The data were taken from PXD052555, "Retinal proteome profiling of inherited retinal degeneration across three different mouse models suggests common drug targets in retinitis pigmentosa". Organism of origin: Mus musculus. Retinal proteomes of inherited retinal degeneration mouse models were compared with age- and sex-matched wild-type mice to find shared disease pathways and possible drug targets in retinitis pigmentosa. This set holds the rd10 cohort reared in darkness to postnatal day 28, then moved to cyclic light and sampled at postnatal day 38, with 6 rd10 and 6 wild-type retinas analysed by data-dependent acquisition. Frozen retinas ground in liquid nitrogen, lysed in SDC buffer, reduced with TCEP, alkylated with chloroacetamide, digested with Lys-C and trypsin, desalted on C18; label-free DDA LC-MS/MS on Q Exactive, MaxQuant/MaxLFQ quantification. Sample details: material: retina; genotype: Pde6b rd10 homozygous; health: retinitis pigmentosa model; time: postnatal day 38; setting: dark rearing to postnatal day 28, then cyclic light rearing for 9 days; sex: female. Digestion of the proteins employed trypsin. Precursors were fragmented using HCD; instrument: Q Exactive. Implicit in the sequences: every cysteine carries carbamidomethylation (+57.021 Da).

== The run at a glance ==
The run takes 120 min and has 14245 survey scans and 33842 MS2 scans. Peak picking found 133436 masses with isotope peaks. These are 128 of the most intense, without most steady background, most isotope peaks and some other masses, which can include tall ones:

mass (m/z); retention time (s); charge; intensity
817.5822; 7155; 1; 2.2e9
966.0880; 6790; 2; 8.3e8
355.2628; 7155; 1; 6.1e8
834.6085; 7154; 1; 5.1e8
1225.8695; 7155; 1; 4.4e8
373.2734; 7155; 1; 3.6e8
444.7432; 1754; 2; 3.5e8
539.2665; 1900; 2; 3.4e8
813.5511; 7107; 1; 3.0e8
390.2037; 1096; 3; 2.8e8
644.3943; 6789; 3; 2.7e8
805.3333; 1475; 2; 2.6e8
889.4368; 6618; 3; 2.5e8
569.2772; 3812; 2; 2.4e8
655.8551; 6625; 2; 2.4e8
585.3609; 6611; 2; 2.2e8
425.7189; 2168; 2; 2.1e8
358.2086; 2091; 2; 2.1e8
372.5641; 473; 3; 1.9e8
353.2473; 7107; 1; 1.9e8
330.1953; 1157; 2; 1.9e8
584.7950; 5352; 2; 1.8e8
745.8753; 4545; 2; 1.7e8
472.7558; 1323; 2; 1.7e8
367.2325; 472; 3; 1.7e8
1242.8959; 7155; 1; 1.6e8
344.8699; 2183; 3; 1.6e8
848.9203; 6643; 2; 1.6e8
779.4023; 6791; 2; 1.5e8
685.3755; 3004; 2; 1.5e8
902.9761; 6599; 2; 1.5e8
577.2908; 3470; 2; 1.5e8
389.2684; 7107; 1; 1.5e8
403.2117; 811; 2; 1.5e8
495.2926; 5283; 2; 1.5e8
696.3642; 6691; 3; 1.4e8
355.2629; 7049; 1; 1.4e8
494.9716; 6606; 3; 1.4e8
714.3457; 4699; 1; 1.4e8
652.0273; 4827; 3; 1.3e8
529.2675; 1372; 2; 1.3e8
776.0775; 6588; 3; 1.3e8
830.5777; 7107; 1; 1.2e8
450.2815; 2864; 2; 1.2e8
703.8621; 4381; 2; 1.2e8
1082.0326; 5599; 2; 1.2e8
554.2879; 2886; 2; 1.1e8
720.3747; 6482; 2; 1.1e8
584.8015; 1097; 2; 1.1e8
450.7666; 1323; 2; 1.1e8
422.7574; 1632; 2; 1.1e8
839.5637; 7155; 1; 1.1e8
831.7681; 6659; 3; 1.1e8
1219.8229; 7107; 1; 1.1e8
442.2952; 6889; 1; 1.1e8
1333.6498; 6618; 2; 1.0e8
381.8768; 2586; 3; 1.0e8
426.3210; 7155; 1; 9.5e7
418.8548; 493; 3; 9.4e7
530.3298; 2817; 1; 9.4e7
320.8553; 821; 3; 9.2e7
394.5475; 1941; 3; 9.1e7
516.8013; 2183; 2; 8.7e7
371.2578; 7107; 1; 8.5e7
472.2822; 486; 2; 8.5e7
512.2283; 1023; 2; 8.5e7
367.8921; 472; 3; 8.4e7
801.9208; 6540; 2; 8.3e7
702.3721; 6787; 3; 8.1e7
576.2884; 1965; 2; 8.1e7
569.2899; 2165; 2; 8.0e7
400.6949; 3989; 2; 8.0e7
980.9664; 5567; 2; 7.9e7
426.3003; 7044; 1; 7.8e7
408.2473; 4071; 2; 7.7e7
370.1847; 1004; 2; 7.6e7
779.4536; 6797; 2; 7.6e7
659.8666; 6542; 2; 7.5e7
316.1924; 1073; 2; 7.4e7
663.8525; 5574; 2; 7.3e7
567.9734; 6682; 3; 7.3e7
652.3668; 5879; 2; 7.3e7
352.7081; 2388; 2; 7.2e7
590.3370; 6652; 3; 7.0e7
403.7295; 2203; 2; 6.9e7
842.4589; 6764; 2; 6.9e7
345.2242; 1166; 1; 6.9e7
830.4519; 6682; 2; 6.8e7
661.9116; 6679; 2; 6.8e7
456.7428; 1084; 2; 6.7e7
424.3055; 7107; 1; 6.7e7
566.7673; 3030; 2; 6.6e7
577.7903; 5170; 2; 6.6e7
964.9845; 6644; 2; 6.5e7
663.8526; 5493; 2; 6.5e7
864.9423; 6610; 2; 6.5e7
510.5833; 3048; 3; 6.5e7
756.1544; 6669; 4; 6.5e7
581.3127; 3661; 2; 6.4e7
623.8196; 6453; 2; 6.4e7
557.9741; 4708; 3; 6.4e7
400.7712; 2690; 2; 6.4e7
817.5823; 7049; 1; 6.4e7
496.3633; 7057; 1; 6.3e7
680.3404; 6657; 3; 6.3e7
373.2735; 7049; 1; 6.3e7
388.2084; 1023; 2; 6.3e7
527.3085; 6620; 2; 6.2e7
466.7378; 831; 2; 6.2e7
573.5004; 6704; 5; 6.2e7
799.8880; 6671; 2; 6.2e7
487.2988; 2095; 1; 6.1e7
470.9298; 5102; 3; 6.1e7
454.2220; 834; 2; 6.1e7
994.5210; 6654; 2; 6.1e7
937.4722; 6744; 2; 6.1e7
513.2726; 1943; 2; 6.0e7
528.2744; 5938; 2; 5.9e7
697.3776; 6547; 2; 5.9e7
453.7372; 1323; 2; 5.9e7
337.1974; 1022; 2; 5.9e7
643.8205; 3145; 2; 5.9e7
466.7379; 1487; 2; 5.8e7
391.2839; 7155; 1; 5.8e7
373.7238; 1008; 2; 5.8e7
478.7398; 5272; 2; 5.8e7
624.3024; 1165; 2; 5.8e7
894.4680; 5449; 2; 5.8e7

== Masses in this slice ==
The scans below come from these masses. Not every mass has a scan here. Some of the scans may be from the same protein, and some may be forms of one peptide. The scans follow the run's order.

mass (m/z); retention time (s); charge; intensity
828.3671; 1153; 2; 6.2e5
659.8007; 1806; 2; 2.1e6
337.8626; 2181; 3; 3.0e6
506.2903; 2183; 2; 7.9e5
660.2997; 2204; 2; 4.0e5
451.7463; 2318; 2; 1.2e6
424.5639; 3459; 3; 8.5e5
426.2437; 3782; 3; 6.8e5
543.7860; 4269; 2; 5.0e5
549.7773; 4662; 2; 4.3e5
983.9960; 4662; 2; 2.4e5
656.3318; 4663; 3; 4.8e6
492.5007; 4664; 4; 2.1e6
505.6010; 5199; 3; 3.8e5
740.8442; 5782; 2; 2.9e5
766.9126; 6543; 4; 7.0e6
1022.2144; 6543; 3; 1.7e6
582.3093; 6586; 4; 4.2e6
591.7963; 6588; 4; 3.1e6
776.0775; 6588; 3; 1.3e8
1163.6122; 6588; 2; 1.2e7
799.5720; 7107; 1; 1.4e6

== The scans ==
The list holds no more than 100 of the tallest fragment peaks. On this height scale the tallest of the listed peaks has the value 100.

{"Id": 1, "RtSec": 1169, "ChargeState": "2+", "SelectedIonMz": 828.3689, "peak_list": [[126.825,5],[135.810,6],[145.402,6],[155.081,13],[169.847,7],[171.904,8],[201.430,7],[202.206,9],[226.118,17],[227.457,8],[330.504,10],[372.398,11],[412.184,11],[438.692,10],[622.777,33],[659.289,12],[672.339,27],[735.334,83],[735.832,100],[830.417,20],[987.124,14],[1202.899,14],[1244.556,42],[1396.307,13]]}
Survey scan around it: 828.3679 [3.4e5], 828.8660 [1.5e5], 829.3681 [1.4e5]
Fragment ions: no assignments
Top hit: no peptide assigned

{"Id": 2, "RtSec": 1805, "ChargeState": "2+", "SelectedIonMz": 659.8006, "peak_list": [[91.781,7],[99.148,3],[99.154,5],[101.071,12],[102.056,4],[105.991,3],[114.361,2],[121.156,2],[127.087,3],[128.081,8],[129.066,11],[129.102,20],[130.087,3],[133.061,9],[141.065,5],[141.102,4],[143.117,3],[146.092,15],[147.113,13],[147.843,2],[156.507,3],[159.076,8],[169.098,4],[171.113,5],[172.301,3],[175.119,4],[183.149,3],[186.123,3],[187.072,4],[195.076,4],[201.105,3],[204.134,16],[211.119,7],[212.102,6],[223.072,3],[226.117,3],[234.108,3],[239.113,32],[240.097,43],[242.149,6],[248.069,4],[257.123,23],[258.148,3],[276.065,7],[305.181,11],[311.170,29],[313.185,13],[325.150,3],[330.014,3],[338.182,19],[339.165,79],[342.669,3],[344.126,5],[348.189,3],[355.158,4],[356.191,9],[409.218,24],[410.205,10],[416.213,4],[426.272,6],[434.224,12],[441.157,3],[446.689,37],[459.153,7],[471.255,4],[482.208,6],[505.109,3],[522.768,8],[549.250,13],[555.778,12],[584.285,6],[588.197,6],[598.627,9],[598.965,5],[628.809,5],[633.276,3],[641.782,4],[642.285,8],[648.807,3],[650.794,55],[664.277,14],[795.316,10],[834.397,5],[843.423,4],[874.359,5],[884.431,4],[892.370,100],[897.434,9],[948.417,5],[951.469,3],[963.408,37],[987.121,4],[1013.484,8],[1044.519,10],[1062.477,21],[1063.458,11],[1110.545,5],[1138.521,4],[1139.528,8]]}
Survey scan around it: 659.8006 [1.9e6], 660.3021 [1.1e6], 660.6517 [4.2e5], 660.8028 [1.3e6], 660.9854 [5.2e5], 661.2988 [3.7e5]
Fragment ions: y1 +K at 147.113, y2 +G at 204.134, y3 +T at 305.181, y4 +E at 434.224, y5 +D at 549.250, y6 +D at 664.277, y7 +M at 795.316, y8 +P at 892.370, y8^2 at 446.689, y9 +A at 963.408, y9^2 at 482.208, y10 +V at 1062.477, b2 +QQ at 257.123, b3 +V at 356.191, y1-H2O at 129.102, y1-NH3 at 130.087, y2-H2O at 186.123, y4-H2O at 416.213, y8-H2O at 874.359, b2-H2O at 239.113, b2-NH3 at 240.097, b3-H2O at 338.182, b3-NH3 at 339.165, b4-H2O at 409.218, b4-NH3 at 410.205, a1 at 101.071, p-H2O^2 at 650.794, internal-TG-H2O at 141.065, internal-AP-CO at 141.102, internal-VA-CO at 143.117, internal-TG at 159.076, internal-AP at 169.098, internal-VA at 171.113, internal-PMD at 344.126, internal-PMDD at 459.153, internal-PMDDE at 588.197, immonium E at 102.056
Top hit: QQVAPMDDETGK
Estimated confidence: 0.99

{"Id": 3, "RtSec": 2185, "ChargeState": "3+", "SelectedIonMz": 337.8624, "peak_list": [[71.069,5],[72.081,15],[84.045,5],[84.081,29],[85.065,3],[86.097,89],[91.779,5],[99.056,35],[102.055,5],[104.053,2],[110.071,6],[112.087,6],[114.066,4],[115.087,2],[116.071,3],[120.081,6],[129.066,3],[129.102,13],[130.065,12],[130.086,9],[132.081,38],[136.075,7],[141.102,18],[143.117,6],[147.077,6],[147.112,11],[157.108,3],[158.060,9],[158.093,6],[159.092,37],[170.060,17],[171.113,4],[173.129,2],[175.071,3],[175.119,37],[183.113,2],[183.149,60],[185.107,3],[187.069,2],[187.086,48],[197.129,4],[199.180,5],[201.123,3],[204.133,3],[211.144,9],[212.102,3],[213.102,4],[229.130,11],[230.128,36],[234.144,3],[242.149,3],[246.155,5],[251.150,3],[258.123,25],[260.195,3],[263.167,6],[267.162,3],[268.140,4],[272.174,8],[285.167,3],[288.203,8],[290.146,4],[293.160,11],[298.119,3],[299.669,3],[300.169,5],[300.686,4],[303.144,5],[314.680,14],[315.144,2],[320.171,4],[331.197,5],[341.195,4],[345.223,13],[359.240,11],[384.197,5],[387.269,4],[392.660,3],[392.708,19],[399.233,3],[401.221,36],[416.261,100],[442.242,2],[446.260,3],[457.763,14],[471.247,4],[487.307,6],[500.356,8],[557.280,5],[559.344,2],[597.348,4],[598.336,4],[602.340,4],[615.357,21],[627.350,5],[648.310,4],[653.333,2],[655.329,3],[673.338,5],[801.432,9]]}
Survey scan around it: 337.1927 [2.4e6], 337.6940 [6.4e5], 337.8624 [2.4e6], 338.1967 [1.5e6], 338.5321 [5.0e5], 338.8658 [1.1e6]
Fragment ions: y1 +K at 147.112, y2 +S at 234.144, y3 +P at 331.197, y5 +QR at 615.357, y6 +W at 801.432, y6^2 at 401.221, y7^2 +I at 457.763, b2 +PI at 211.144, b5^2 +WQR at 341.195, y1-H2O at 129.102, y1-NH3 at 130.086, y5-H2O at 597.348, y5-NH3 at 598.336, y5-NH3^2 at 299.669, y6-NH3^2 at 392.708, a2 at 183.149, internal-WQR at 471.247, immonium Q-NH3 at 84.045, immonium K-NH3 at 84.081, immonium L/I at 86.097, immonium R-NH3 at 112.087, immonium W at 159.092
Top hit: PIWQRPSK
Estimated confidence: 0.99

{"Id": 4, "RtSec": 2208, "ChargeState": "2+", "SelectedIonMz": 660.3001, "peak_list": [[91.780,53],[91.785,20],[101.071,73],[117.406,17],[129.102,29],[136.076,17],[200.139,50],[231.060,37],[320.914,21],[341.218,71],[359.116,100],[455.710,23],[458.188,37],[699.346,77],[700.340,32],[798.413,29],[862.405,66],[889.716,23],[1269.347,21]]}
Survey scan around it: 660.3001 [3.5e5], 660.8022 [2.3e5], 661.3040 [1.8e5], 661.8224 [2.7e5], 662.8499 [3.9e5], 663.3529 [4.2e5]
Fragment ions: y3 +PPK at 341.218, y6 +PM[+15.9949]N at 699.346, y7 +Y at 862.405, b2 +DD at 231.060, b3 +Q at 359.116, b4 +V at 458.188, y1-H2O at 129.102, y7-CH4SO at 798.413, immonium Q at 101.071, immonium Y at 136.076
Top hit: DDQVYPM[+15.9949]NPPK
Estimated confidence: 0.99

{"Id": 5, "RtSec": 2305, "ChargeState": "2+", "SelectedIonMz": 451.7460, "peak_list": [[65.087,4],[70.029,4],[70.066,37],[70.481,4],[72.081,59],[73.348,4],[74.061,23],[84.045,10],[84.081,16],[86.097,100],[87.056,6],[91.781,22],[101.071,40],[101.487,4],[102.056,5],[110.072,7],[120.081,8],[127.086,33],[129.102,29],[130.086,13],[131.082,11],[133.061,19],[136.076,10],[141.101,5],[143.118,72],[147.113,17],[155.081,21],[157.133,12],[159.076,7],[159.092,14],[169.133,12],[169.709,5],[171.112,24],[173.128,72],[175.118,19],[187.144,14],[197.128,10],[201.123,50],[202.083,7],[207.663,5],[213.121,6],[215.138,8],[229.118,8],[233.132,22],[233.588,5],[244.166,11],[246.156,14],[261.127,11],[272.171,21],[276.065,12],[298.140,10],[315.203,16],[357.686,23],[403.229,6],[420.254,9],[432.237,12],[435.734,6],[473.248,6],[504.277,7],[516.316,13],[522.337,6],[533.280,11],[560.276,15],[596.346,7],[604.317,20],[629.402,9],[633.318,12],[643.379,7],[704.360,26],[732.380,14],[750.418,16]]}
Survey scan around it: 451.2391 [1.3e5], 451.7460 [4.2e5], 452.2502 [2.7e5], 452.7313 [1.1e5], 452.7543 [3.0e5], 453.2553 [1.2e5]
Fragment ions: y1 +R at 175.118, y2 +A at 246.156, y3 +W at 432.237, y4 +T at 533.280, y5 +A at 604.317, y6 +Q at 732.380, b2 +AV at 171.112, y6-H2O^2 at 357.686, a2 at 143.118, immonium V at 72.081, immonium T at 74.061, immonium Q-NH3 at 84.045, immonium Q at 101.071, immonium W at 159.092
Top hit: AVQATWAR
Estimated confidence: 0.99

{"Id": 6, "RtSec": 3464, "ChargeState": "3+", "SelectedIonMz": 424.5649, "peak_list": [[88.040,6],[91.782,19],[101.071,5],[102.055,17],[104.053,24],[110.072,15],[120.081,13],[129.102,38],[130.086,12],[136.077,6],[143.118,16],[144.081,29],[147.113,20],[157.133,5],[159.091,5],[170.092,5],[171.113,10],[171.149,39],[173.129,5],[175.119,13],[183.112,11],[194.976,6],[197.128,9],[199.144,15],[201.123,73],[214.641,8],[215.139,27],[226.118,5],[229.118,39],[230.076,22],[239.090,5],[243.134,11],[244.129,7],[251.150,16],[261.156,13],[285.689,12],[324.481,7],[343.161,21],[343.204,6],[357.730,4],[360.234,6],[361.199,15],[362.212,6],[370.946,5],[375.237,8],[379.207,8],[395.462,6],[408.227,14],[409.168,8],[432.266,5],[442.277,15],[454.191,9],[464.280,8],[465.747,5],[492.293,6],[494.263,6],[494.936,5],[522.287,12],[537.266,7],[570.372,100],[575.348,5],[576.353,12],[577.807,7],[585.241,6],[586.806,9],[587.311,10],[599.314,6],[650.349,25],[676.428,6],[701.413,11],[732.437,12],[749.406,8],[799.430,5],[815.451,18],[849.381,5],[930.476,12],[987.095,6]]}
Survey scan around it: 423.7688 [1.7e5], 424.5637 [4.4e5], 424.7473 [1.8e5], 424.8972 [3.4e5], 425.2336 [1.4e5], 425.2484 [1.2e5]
Fragment ions: y1 +K at 147.113, y3 +RG at 360.234, y5 +PL at 570.372, y5^2 at 285.689, y6 +M at 701.413, y7 +N at 815.451, y7^2 at 408.227, y8 +D at 930.476, y8^2 at 465.747, y9^2 +L at 522.287, y10^2 +E at 586.806, b2 +VE at 229.118, y1-H2O at 129.102, y1-NH3 at 130.086, y3-NH3 at 343.204, y10-H2O^2 at 577.807, a2 at 201.123, internal-LDN at 343.161, immonium D at 88.040, immonium E at 102.055, immonium M at 104.053, y10^2 isotope at 587.311
Top hit: VELDNMPLRGK
Estimated confidence: 0.99

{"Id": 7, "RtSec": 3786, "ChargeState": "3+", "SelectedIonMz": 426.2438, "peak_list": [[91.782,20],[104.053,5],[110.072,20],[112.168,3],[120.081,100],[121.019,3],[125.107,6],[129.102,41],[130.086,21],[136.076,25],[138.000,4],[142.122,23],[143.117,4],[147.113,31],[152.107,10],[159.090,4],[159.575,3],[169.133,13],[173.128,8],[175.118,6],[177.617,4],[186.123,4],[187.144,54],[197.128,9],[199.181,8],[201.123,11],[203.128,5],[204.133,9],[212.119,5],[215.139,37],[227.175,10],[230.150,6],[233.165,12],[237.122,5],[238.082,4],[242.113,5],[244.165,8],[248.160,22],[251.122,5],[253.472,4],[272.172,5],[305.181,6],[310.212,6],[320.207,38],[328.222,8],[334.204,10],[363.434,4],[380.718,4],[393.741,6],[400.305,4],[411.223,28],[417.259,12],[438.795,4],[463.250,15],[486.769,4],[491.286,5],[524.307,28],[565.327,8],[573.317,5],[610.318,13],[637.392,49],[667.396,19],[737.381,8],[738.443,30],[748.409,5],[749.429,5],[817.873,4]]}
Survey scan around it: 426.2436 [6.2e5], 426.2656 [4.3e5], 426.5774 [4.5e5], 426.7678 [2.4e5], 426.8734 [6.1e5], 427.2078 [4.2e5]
Fragment ions: y1 +K at 147.113, y2 +G at 204.133, y3 +T at 305.181, y5 +GT at 463.250, y6 +F at 610.318, y10^2 at 565.327, b3 +FIR at 417.259, b5 +IH at 667.396, b5^2 at 334.204, b8^2 +FGT at 486.769, y1-H2O at 129.102, y1-NH3 at 130.086, y2-H2O at 186.123, a2 at 233.165, immonium H at 110.072, immonium F at 120.081
Top hit: FIRIHFGTTGK
Estimated confidence: 0.99

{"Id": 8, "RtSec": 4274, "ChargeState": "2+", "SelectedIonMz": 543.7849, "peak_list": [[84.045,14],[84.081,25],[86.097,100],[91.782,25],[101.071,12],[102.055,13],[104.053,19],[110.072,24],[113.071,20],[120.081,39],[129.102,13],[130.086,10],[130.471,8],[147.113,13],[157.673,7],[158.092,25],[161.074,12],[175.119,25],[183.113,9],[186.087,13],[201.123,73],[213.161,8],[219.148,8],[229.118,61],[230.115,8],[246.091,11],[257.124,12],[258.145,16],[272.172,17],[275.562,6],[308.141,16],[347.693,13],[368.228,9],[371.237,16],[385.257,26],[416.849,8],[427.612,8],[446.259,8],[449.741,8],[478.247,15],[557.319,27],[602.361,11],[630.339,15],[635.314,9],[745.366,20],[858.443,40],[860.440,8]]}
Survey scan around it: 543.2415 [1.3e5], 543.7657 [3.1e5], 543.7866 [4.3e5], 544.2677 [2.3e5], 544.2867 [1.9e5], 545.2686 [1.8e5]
Compared with scan 6, the neutral mass is about 185.12 Da lighter. Shared peaks include that scan's b2. Moved by the same mass: scan 6's y3 to 175.119 (y1 here), y5 to 385.257 (y3 here), y7 to 630.339 (y5 here), y8 to 745.366 (y6 here).
Fragment ions: y1 +R at 175.119, y3 +PL at 385.257, y5 +NM at 630.339, y6 +D at 745.366, y7 +L at 858.443, b2 +VE at 229.118, y1-NH3 at 158.092, y3-NH3 at 368.228, a2 at 201.123, internal-NM at 246.091, immonium E-H2O at 84.045, immonium L/I at 86.097, immonium E at 102.055, immonium M at 104.053
Top hit: VELDNMPLR
Estimated confidence: 0.99

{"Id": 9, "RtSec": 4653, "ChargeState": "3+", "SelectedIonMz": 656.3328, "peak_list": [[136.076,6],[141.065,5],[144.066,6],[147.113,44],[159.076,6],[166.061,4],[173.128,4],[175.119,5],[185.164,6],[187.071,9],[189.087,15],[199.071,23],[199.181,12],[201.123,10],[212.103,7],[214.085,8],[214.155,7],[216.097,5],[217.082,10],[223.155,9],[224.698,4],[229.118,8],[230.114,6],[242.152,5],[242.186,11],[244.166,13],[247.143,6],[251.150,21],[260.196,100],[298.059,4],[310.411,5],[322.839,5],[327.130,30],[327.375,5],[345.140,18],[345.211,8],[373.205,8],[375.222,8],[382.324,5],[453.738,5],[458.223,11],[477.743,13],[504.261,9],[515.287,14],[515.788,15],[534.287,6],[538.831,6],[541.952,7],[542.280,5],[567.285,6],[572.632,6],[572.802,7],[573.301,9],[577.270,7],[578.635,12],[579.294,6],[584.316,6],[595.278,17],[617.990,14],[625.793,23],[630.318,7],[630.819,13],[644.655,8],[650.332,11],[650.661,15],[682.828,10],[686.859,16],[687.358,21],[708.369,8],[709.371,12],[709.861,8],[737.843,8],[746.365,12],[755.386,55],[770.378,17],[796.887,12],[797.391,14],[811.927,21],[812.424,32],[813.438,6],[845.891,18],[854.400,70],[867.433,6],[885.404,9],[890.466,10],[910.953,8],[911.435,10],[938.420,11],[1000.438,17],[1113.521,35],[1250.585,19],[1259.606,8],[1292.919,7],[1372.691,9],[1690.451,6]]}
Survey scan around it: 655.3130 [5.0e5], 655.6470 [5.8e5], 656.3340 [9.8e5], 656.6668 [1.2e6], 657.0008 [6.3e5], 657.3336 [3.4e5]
Fragment ions: y1 +K at 147.113, y2 +L at 260.196, y3 +D at 375.222, y4 +E at 504.261, y9^2 at 515.287, y10^2 +D at 572.802, y11^2 +D at 630.318, y12^2 +L at 686.859, y13^2 +H at 755.386, y14^2 +L at 811.927, y16^3 +TQ at 617.990, b2 +DT at 217.082, b3 +Q at 345.140, b4 +L at 458.223, b5 +H at 595.278, b6 +L at 708.369, b8 +DD at 938.420, b14^2 at 796.887, b15^2 +D at 854.400, y2-H2O at 242.186, b2-H2O at 199.071, b3-H2O at 327.130, b5-H2O at 577.270, b11-H2O^2 at 630.819, b15-NH3^2 at 845.891, a2 at 189.087, a5 at 567.285, p-H2O^3 at 650.332, p-NH3^3 at 650.661, internal-DA-CO at 159.076, internal-DA at 187.071, internal-LD-CO at 201.123, internal-TQ-H2O at 212.103, internal-QL-CO at 214.155, internal-LH-CO at 223.155, internal-LD at 229.118, internal-TQ at 230.114, internal-QL at 242.152, internal-LH at 251.150, y9^2 isotope at 515.788, y10^2 isotope at 573.301, y12^2 isotope at 687.358, b14^2 isotope at 797.391, y14^2 isotope at 812.424
Top hit: DTQLHLDDALRGQEDLK
Estimated confidence: 0.99

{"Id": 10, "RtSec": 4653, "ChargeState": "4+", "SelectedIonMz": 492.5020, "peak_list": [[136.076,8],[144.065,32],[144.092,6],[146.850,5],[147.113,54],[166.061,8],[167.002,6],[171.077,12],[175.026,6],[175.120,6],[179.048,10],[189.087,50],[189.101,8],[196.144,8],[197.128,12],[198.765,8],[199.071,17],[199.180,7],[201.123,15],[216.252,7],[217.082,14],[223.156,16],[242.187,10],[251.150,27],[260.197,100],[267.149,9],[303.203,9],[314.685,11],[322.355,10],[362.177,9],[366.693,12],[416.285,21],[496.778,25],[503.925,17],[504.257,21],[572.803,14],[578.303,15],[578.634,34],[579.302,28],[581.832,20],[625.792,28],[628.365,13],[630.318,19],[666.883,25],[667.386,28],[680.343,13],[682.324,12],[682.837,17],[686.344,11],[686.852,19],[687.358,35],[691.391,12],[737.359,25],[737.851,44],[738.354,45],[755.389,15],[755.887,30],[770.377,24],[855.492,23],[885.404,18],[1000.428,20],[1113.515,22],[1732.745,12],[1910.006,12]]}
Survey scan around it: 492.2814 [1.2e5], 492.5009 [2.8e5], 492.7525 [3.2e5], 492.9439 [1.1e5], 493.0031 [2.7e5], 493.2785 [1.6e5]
Same neutral mass as scan 9, at another charge and at about the same time. Shared peaks include scan 9's b2, y1, y2, y4, y10^2, y11^2, y12^2 and y13^2.
Fragment ions: y1 +K at 147.113, y2 +L at 260.197, y4 +ED at 504.257, y10^2 at 572.803, y11^2 +D at 630.318, y12^2 +L at 686.852, y13^2 +H at 755.389, y13^3 at 503.925, b2 +DT at 217.082, y2-H2O at 242.187, b2-H2O at 199.071, a2 at 189.087
Top hit: DTQLHLDDALRGQEDLK
Estimated confidence: 0.99

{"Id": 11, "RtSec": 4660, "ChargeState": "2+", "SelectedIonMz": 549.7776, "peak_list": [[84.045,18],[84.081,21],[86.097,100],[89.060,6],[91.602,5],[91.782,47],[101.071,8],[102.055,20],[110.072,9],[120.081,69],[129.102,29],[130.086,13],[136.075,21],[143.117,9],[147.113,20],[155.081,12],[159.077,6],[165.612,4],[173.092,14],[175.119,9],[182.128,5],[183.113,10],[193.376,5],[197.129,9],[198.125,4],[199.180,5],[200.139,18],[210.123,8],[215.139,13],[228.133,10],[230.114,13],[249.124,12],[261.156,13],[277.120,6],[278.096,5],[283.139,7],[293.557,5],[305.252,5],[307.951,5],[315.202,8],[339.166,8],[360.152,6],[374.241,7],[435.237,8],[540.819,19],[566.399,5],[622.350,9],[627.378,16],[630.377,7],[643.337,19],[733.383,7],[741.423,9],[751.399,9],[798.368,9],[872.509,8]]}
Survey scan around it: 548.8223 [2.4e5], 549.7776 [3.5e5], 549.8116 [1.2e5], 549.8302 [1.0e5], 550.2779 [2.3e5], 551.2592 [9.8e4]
Fragment ions: no assignments
Top hit: unassigned

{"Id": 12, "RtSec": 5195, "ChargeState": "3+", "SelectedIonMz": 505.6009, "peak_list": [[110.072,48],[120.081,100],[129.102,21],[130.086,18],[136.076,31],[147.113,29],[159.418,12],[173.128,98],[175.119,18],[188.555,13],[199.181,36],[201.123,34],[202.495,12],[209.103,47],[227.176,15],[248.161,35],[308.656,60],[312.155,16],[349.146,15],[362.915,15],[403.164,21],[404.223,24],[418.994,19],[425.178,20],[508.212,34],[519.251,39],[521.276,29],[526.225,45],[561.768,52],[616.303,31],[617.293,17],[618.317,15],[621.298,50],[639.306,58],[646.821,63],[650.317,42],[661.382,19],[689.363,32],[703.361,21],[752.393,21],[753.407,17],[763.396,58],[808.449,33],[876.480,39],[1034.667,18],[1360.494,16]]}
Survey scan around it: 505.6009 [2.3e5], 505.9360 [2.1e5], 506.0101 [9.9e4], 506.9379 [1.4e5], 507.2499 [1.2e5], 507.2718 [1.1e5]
Fragment ions: y1 +K at 147.113, y2 +T at 248.161, y4 +CL at 521.276, y5 +E at 650.317, y6 +I at 763.396, y7 +L at 876.480, y12^2 at 689.363, b2 +HA at 209.103, b4 +TD at 425.178, b5 +T at 526.225, b6 +I at 639.306, b7 +L at 752.393, y1-H2O at 129.102, y1-NH3 at 130.086, b5-H2O at 508.212, b6-H2O at 621.298, internal-IL-CO at 199.181, internal-IL at 227.176, internal-IEC at 403.164, immonium H at 110.072
Top hit: HATDTILIECLTK
Estimated confidence: 0.99

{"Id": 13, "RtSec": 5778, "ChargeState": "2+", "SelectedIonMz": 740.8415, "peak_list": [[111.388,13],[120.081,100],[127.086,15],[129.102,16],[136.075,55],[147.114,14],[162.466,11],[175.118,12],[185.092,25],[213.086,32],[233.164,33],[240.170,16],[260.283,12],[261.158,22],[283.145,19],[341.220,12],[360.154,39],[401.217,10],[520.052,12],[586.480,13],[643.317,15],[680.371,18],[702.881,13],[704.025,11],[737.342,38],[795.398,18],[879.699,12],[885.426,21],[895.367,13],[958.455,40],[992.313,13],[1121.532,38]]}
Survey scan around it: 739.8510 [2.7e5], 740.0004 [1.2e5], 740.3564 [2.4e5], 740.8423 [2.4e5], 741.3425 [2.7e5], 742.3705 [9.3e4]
Fragment ions: y1 +R at 175.118, y5 at 680.371, y6 +D at 795.398, y7 +Y at 958.455, y8 +Y at 1121.532, b2 +DP at 213.086, b3 +F at 360.154, a2 at 185.092, immonium F at 120.081, immonium Y at 136.075
Top hit: DPFYYDYQTLR
Estimated confidence: 0.99

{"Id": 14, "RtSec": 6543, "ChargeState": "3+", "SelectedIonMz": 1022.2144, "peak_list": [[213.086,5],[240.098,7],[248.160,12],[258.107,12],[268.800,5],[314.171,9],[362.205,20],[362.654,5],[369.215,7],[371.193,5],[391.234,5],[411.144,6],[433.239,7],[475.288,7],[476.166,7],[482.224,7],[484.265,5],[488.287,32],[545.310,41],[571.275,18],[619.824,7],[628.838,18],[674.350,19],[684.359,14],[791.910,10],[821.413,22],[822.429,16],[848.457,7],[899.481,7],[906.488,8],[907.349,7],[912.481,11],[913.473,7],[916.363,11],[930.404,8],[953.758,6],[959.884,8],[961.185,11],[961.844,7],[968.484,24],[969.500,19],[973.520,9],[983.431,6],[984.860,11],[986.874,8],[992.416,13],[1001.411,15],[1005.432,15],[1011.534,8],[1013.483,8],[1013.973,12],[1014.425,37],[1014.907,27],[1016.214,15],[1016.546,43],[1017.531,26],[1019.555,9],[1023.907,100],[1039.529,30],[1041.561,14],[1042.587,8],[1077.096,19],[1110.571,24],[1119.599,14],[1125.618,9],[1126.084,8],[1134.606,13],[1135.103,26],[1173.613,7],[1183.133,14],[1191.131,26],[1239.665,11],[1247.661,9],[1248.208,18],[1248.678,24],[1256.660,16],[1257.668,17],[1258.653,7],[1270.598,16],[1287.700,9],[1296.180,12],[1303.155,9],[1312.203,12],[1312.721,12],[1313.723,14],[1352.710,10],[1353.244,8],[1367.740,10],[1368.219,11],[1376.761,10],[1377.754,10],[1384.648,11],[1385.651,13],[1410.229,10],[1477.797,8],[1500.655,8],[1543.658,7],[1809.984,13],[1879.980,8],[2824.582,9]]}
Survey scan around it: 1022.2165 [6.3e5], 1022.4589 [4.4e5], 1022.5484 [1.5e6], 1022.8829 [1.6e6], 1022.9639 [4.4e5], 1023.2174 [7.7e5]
Fragment ions: y2 +TK at 248.160, y3 +N at 362.205, y4 +I at 475.288, y10 at 1119.599, y11 +H at 1256.660, y11^2 at 628.838, y18^2 at 1041.561, y19^2 +A at 1077.096, y20^2 +D at 1134.606, y21^2 +L at 1191.131, y22^2 +L at 1247.661, y23^2 +E at 1312.203, b3 +IAE at 314.171, b5 +QE at 571.275, b6 +L at 684.359, b8 +LD at 912.481, b14^2 at 791.910, b15^2 +L at 848.457, b17^2 +LH at 973.520, y11-H2O^2 at 619.824, y12-NH3 at 1352.710, y20-NH3^2 at 1126.084, y24-NH3^2 at 1367.740, p-H2O^3 at 1016.214, p-NH3^3 at 1016.546, internal-QEL at 371.193, y20^2 isotope at 1135.103, y11 isotope at 1257.668
Top hit: IAEQELLDASERVQLLHTQNTSLINTK
Estimated confidence: 0.99
Likely co-fragmented peptide: LATGSDDNCAAFFEGPPFK, charge 2, m/z 1022.46; its peaks: y3 at 391.234, y4 at 488.287, y5 at 545.310, y6 at 674.350, y8 at 968.484, y9 at 1039.529, y11 at 1270.598

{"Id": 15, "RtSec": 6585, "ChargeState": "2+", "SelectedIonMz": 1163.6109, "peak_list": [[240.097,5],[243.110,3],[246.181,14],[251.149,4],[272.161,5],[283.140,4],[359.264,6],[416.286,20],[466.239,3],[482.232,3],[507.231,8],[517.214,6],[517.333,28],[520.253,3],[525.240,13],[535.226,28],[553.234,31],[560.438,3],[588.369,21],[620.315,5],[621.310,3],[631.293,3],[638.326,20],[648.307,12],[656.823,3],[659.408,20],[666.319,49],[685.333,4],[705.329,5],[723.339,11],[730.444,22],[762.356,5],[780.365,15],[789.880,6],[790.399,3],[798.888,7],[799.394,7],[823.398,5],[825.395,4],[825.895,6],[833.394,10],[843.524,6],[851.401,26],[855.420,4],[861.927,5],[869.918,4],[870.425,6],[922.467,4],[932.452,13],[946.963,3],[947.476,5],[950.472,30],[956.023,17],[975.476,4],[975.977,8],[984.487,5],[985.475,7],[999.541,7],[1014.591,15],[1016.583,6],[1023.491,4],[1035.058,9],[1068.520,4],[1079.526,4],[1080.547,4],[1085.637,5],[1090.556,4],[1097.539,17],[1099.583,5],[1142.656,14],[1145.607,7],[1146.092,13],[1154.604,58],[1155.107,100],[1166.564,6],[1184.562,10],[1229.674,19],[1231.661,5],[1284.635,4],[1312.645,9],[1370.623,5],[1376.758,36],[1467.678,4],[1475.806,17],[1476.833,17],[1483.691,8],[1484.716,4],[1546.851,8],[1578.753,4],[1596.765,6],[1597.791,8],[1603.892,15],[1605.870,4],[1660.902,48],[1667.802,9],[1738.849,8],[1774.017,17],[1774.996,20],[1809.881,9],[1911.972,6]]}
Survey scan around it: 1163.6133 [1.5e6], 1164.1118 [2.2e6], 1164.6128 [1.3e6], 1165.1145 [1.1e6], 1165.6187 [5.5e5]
Fragment ions: y2 +VK at 246.181, y3 +L at 359.264, y4 +G at 416.286, y5 +T at 517.333, y6 +A at 588.369, y7 +A at 659.408, y8 +A at 730.444, y9 +I at 843.524, y11 +GN at 1014.591, y12 +A at 1085.637, y13 +G at 1142.656, y14 +S at 1229.674, y15 +F at 1376.758, y16 +V at 1475.806, y17 +A at 1546.851, y18 +G at 1603.892, y19 +G at 1660.902, y21^2 +HL at 956.023, y22^2 +S at 999.541, y23^2 +A at 1035.058, b5 at 553.234, b6 +L at 666.319, b7 +G at 723.339, b8 +G at 780.365, b9 +A at 851.401, b10 +V at 950.472, b11 +F at 1097.539, b12 +S at 1184.562, b13^2 +G at 621.310, b14 +A at 1312.645, b14^2 at 656.823, b15^2 +G at 685.333, b16 +N at 1483.691, b17 +I at 1596.765, b17^2 at 798.888, b18 +A at 1667.802, b19 +A at 1738.849, b19^2 at 869.918, b20 +A at 1809.881, b22^2 +TG at 984.487, b24^2 +LV at 1090.556, b2-H2O at 240.097, b5-H2O at 535.226, b6-H2O at 648.307, b7-H2O at 705.329, b8-H2O at 762.356, b9-H2O at 833.394, b10-H2O at 932.452, b11-H2O at 1079.526, b12-H2O at 1166.564, b17-H2O at 1578.753, b17-H2O^2 at 789.880, b18-H2O^2 at 825.395, b18-NH3^2 at 825.895, b21-H2O^2 at 946.963, b22-H2O^2 at 975.476, b22-NH3^2 at 975.977, a5 at 525.240, a6 at 638.326, a9 at 823.398, a10 at 922.467, a14 at 1284.635, p-H2O^2 at 1154.604, p-NH3^2 at 1155.107, internal-AGN at 243.110, internal-HL at 251.149, internal-TGL at 272.161, b17^2 isotope at 799.394, b19^2 isotope at 870.425
Top hit: EQASHLGGAVFSGAGNIAAATGLVK
Estimated confidence: 0.99

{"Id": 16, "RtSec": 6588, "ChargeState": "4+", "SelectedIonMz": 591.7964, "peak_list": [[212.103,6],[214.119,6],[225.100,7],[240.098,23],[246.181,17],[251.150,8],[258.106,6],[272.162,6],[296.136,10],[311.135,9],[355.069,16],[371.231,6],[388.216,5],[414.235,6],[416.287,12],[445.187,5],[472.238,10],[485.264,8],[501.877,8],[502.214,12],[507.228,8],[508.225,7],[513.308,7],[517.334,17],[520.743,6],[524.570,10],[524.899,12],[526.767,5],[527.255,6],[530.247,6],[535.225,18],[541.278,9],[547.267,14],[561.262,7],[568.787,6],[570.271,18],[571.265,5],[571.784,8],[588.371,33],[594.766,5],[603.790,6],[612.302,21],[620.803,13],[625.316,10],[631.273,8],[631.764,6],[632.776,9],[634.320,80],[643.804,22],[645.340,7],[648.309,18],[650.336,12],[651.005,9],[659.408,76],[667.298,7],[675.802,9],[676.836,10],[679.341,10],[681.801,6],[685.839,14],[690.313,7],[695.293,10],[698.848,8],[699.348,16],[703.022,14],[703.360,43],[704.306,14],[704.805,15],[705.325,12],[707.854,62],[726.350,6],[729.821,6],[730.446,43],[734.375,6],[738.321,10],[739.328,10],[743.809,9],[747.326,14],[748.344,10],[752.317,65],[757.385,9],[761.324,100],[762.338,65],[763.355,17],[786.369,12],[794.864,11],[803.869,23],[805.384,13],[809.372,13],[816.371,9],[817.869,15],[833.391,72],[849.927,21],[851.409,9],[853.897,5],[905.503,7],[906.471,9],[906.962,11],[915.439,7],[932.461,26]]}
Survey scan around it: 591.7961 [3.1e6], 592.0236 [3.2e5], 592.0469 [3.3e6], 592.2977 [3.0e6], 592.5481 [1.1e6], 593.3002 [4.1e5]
Fragment ions: no assignments
Top hit: no reliable match

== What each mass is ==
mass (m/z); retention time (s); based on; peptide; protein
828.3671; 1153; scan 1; not assigned; -
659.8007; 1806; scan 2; QQVAPMDDETGK; Sptan1
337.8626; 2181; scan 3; PIWQRPSK; Hsp90b1
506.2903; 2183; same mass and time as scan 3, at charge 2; PIWQRPSK; Hsp90b1
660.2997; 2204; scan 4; DDQVYPM[+15.9949]NPPK; Myh1
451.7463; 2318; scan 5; AVQATWAR; Cygb
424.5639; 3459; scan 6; VELDNMPLRGK; Nono
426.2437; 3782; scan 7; FIRIHFGTTGK; Myh1 (or a close relative)
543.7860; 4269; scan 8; VELDNMPLR; Nono
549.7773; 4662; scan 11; not assigned; -
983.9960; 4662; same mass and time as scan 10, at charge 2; DTQLHLDDALRGQEDLK; Myh1 (or a close relative)
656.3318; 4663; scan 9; DTQLHLDDALRGQEDLK; Myh1 (or a close relative)
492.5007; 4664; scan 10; DTQLHLDDALRGQEDLK; Myh1 (or a close relative)
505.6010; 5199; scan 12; HATDTILIECLTK; Ank2
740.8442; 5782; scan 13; DPFYYDYQTLR; Fxyd6
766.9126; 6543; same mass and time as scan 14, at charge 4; IAEQELLDASERVQLLHTQNTSLINTK; Myh1 (or a close relative)
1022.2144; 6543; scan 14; IAEQELLDASERVQLLHTQNTSLINTK; Myh1 (or a close relative)
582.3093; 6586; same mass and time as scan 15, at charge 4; EQASHLGGAVFSGAGNIAAATGLVK; Sncb
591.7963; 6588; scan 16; not assigned; -
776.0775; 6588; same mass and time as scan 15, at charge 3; EQASHLGGAVFSGAGNIAAATGLVK; Sncb
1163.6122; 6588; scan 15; EQASHLGGAVFSGAGNIAAATGLVK; Sncb
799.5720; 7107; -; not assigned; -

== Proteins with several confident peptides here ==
- Scans 4, 7, 9, 10 and 14: 4 peptides of Myosin-1 (Myh1, Q5SX40). These scans cover residues 74-84, 250-260, 1659-1675 and 1708-1734 of its 1942 residues. 3 of the peptides could also come from a close relative.
- Scans 6 and 8: 2 peptides of Non-POU domain-containing octamer-binding protein (Nono, Q99K48). These scans cover residues 129-139 of its 473 residues.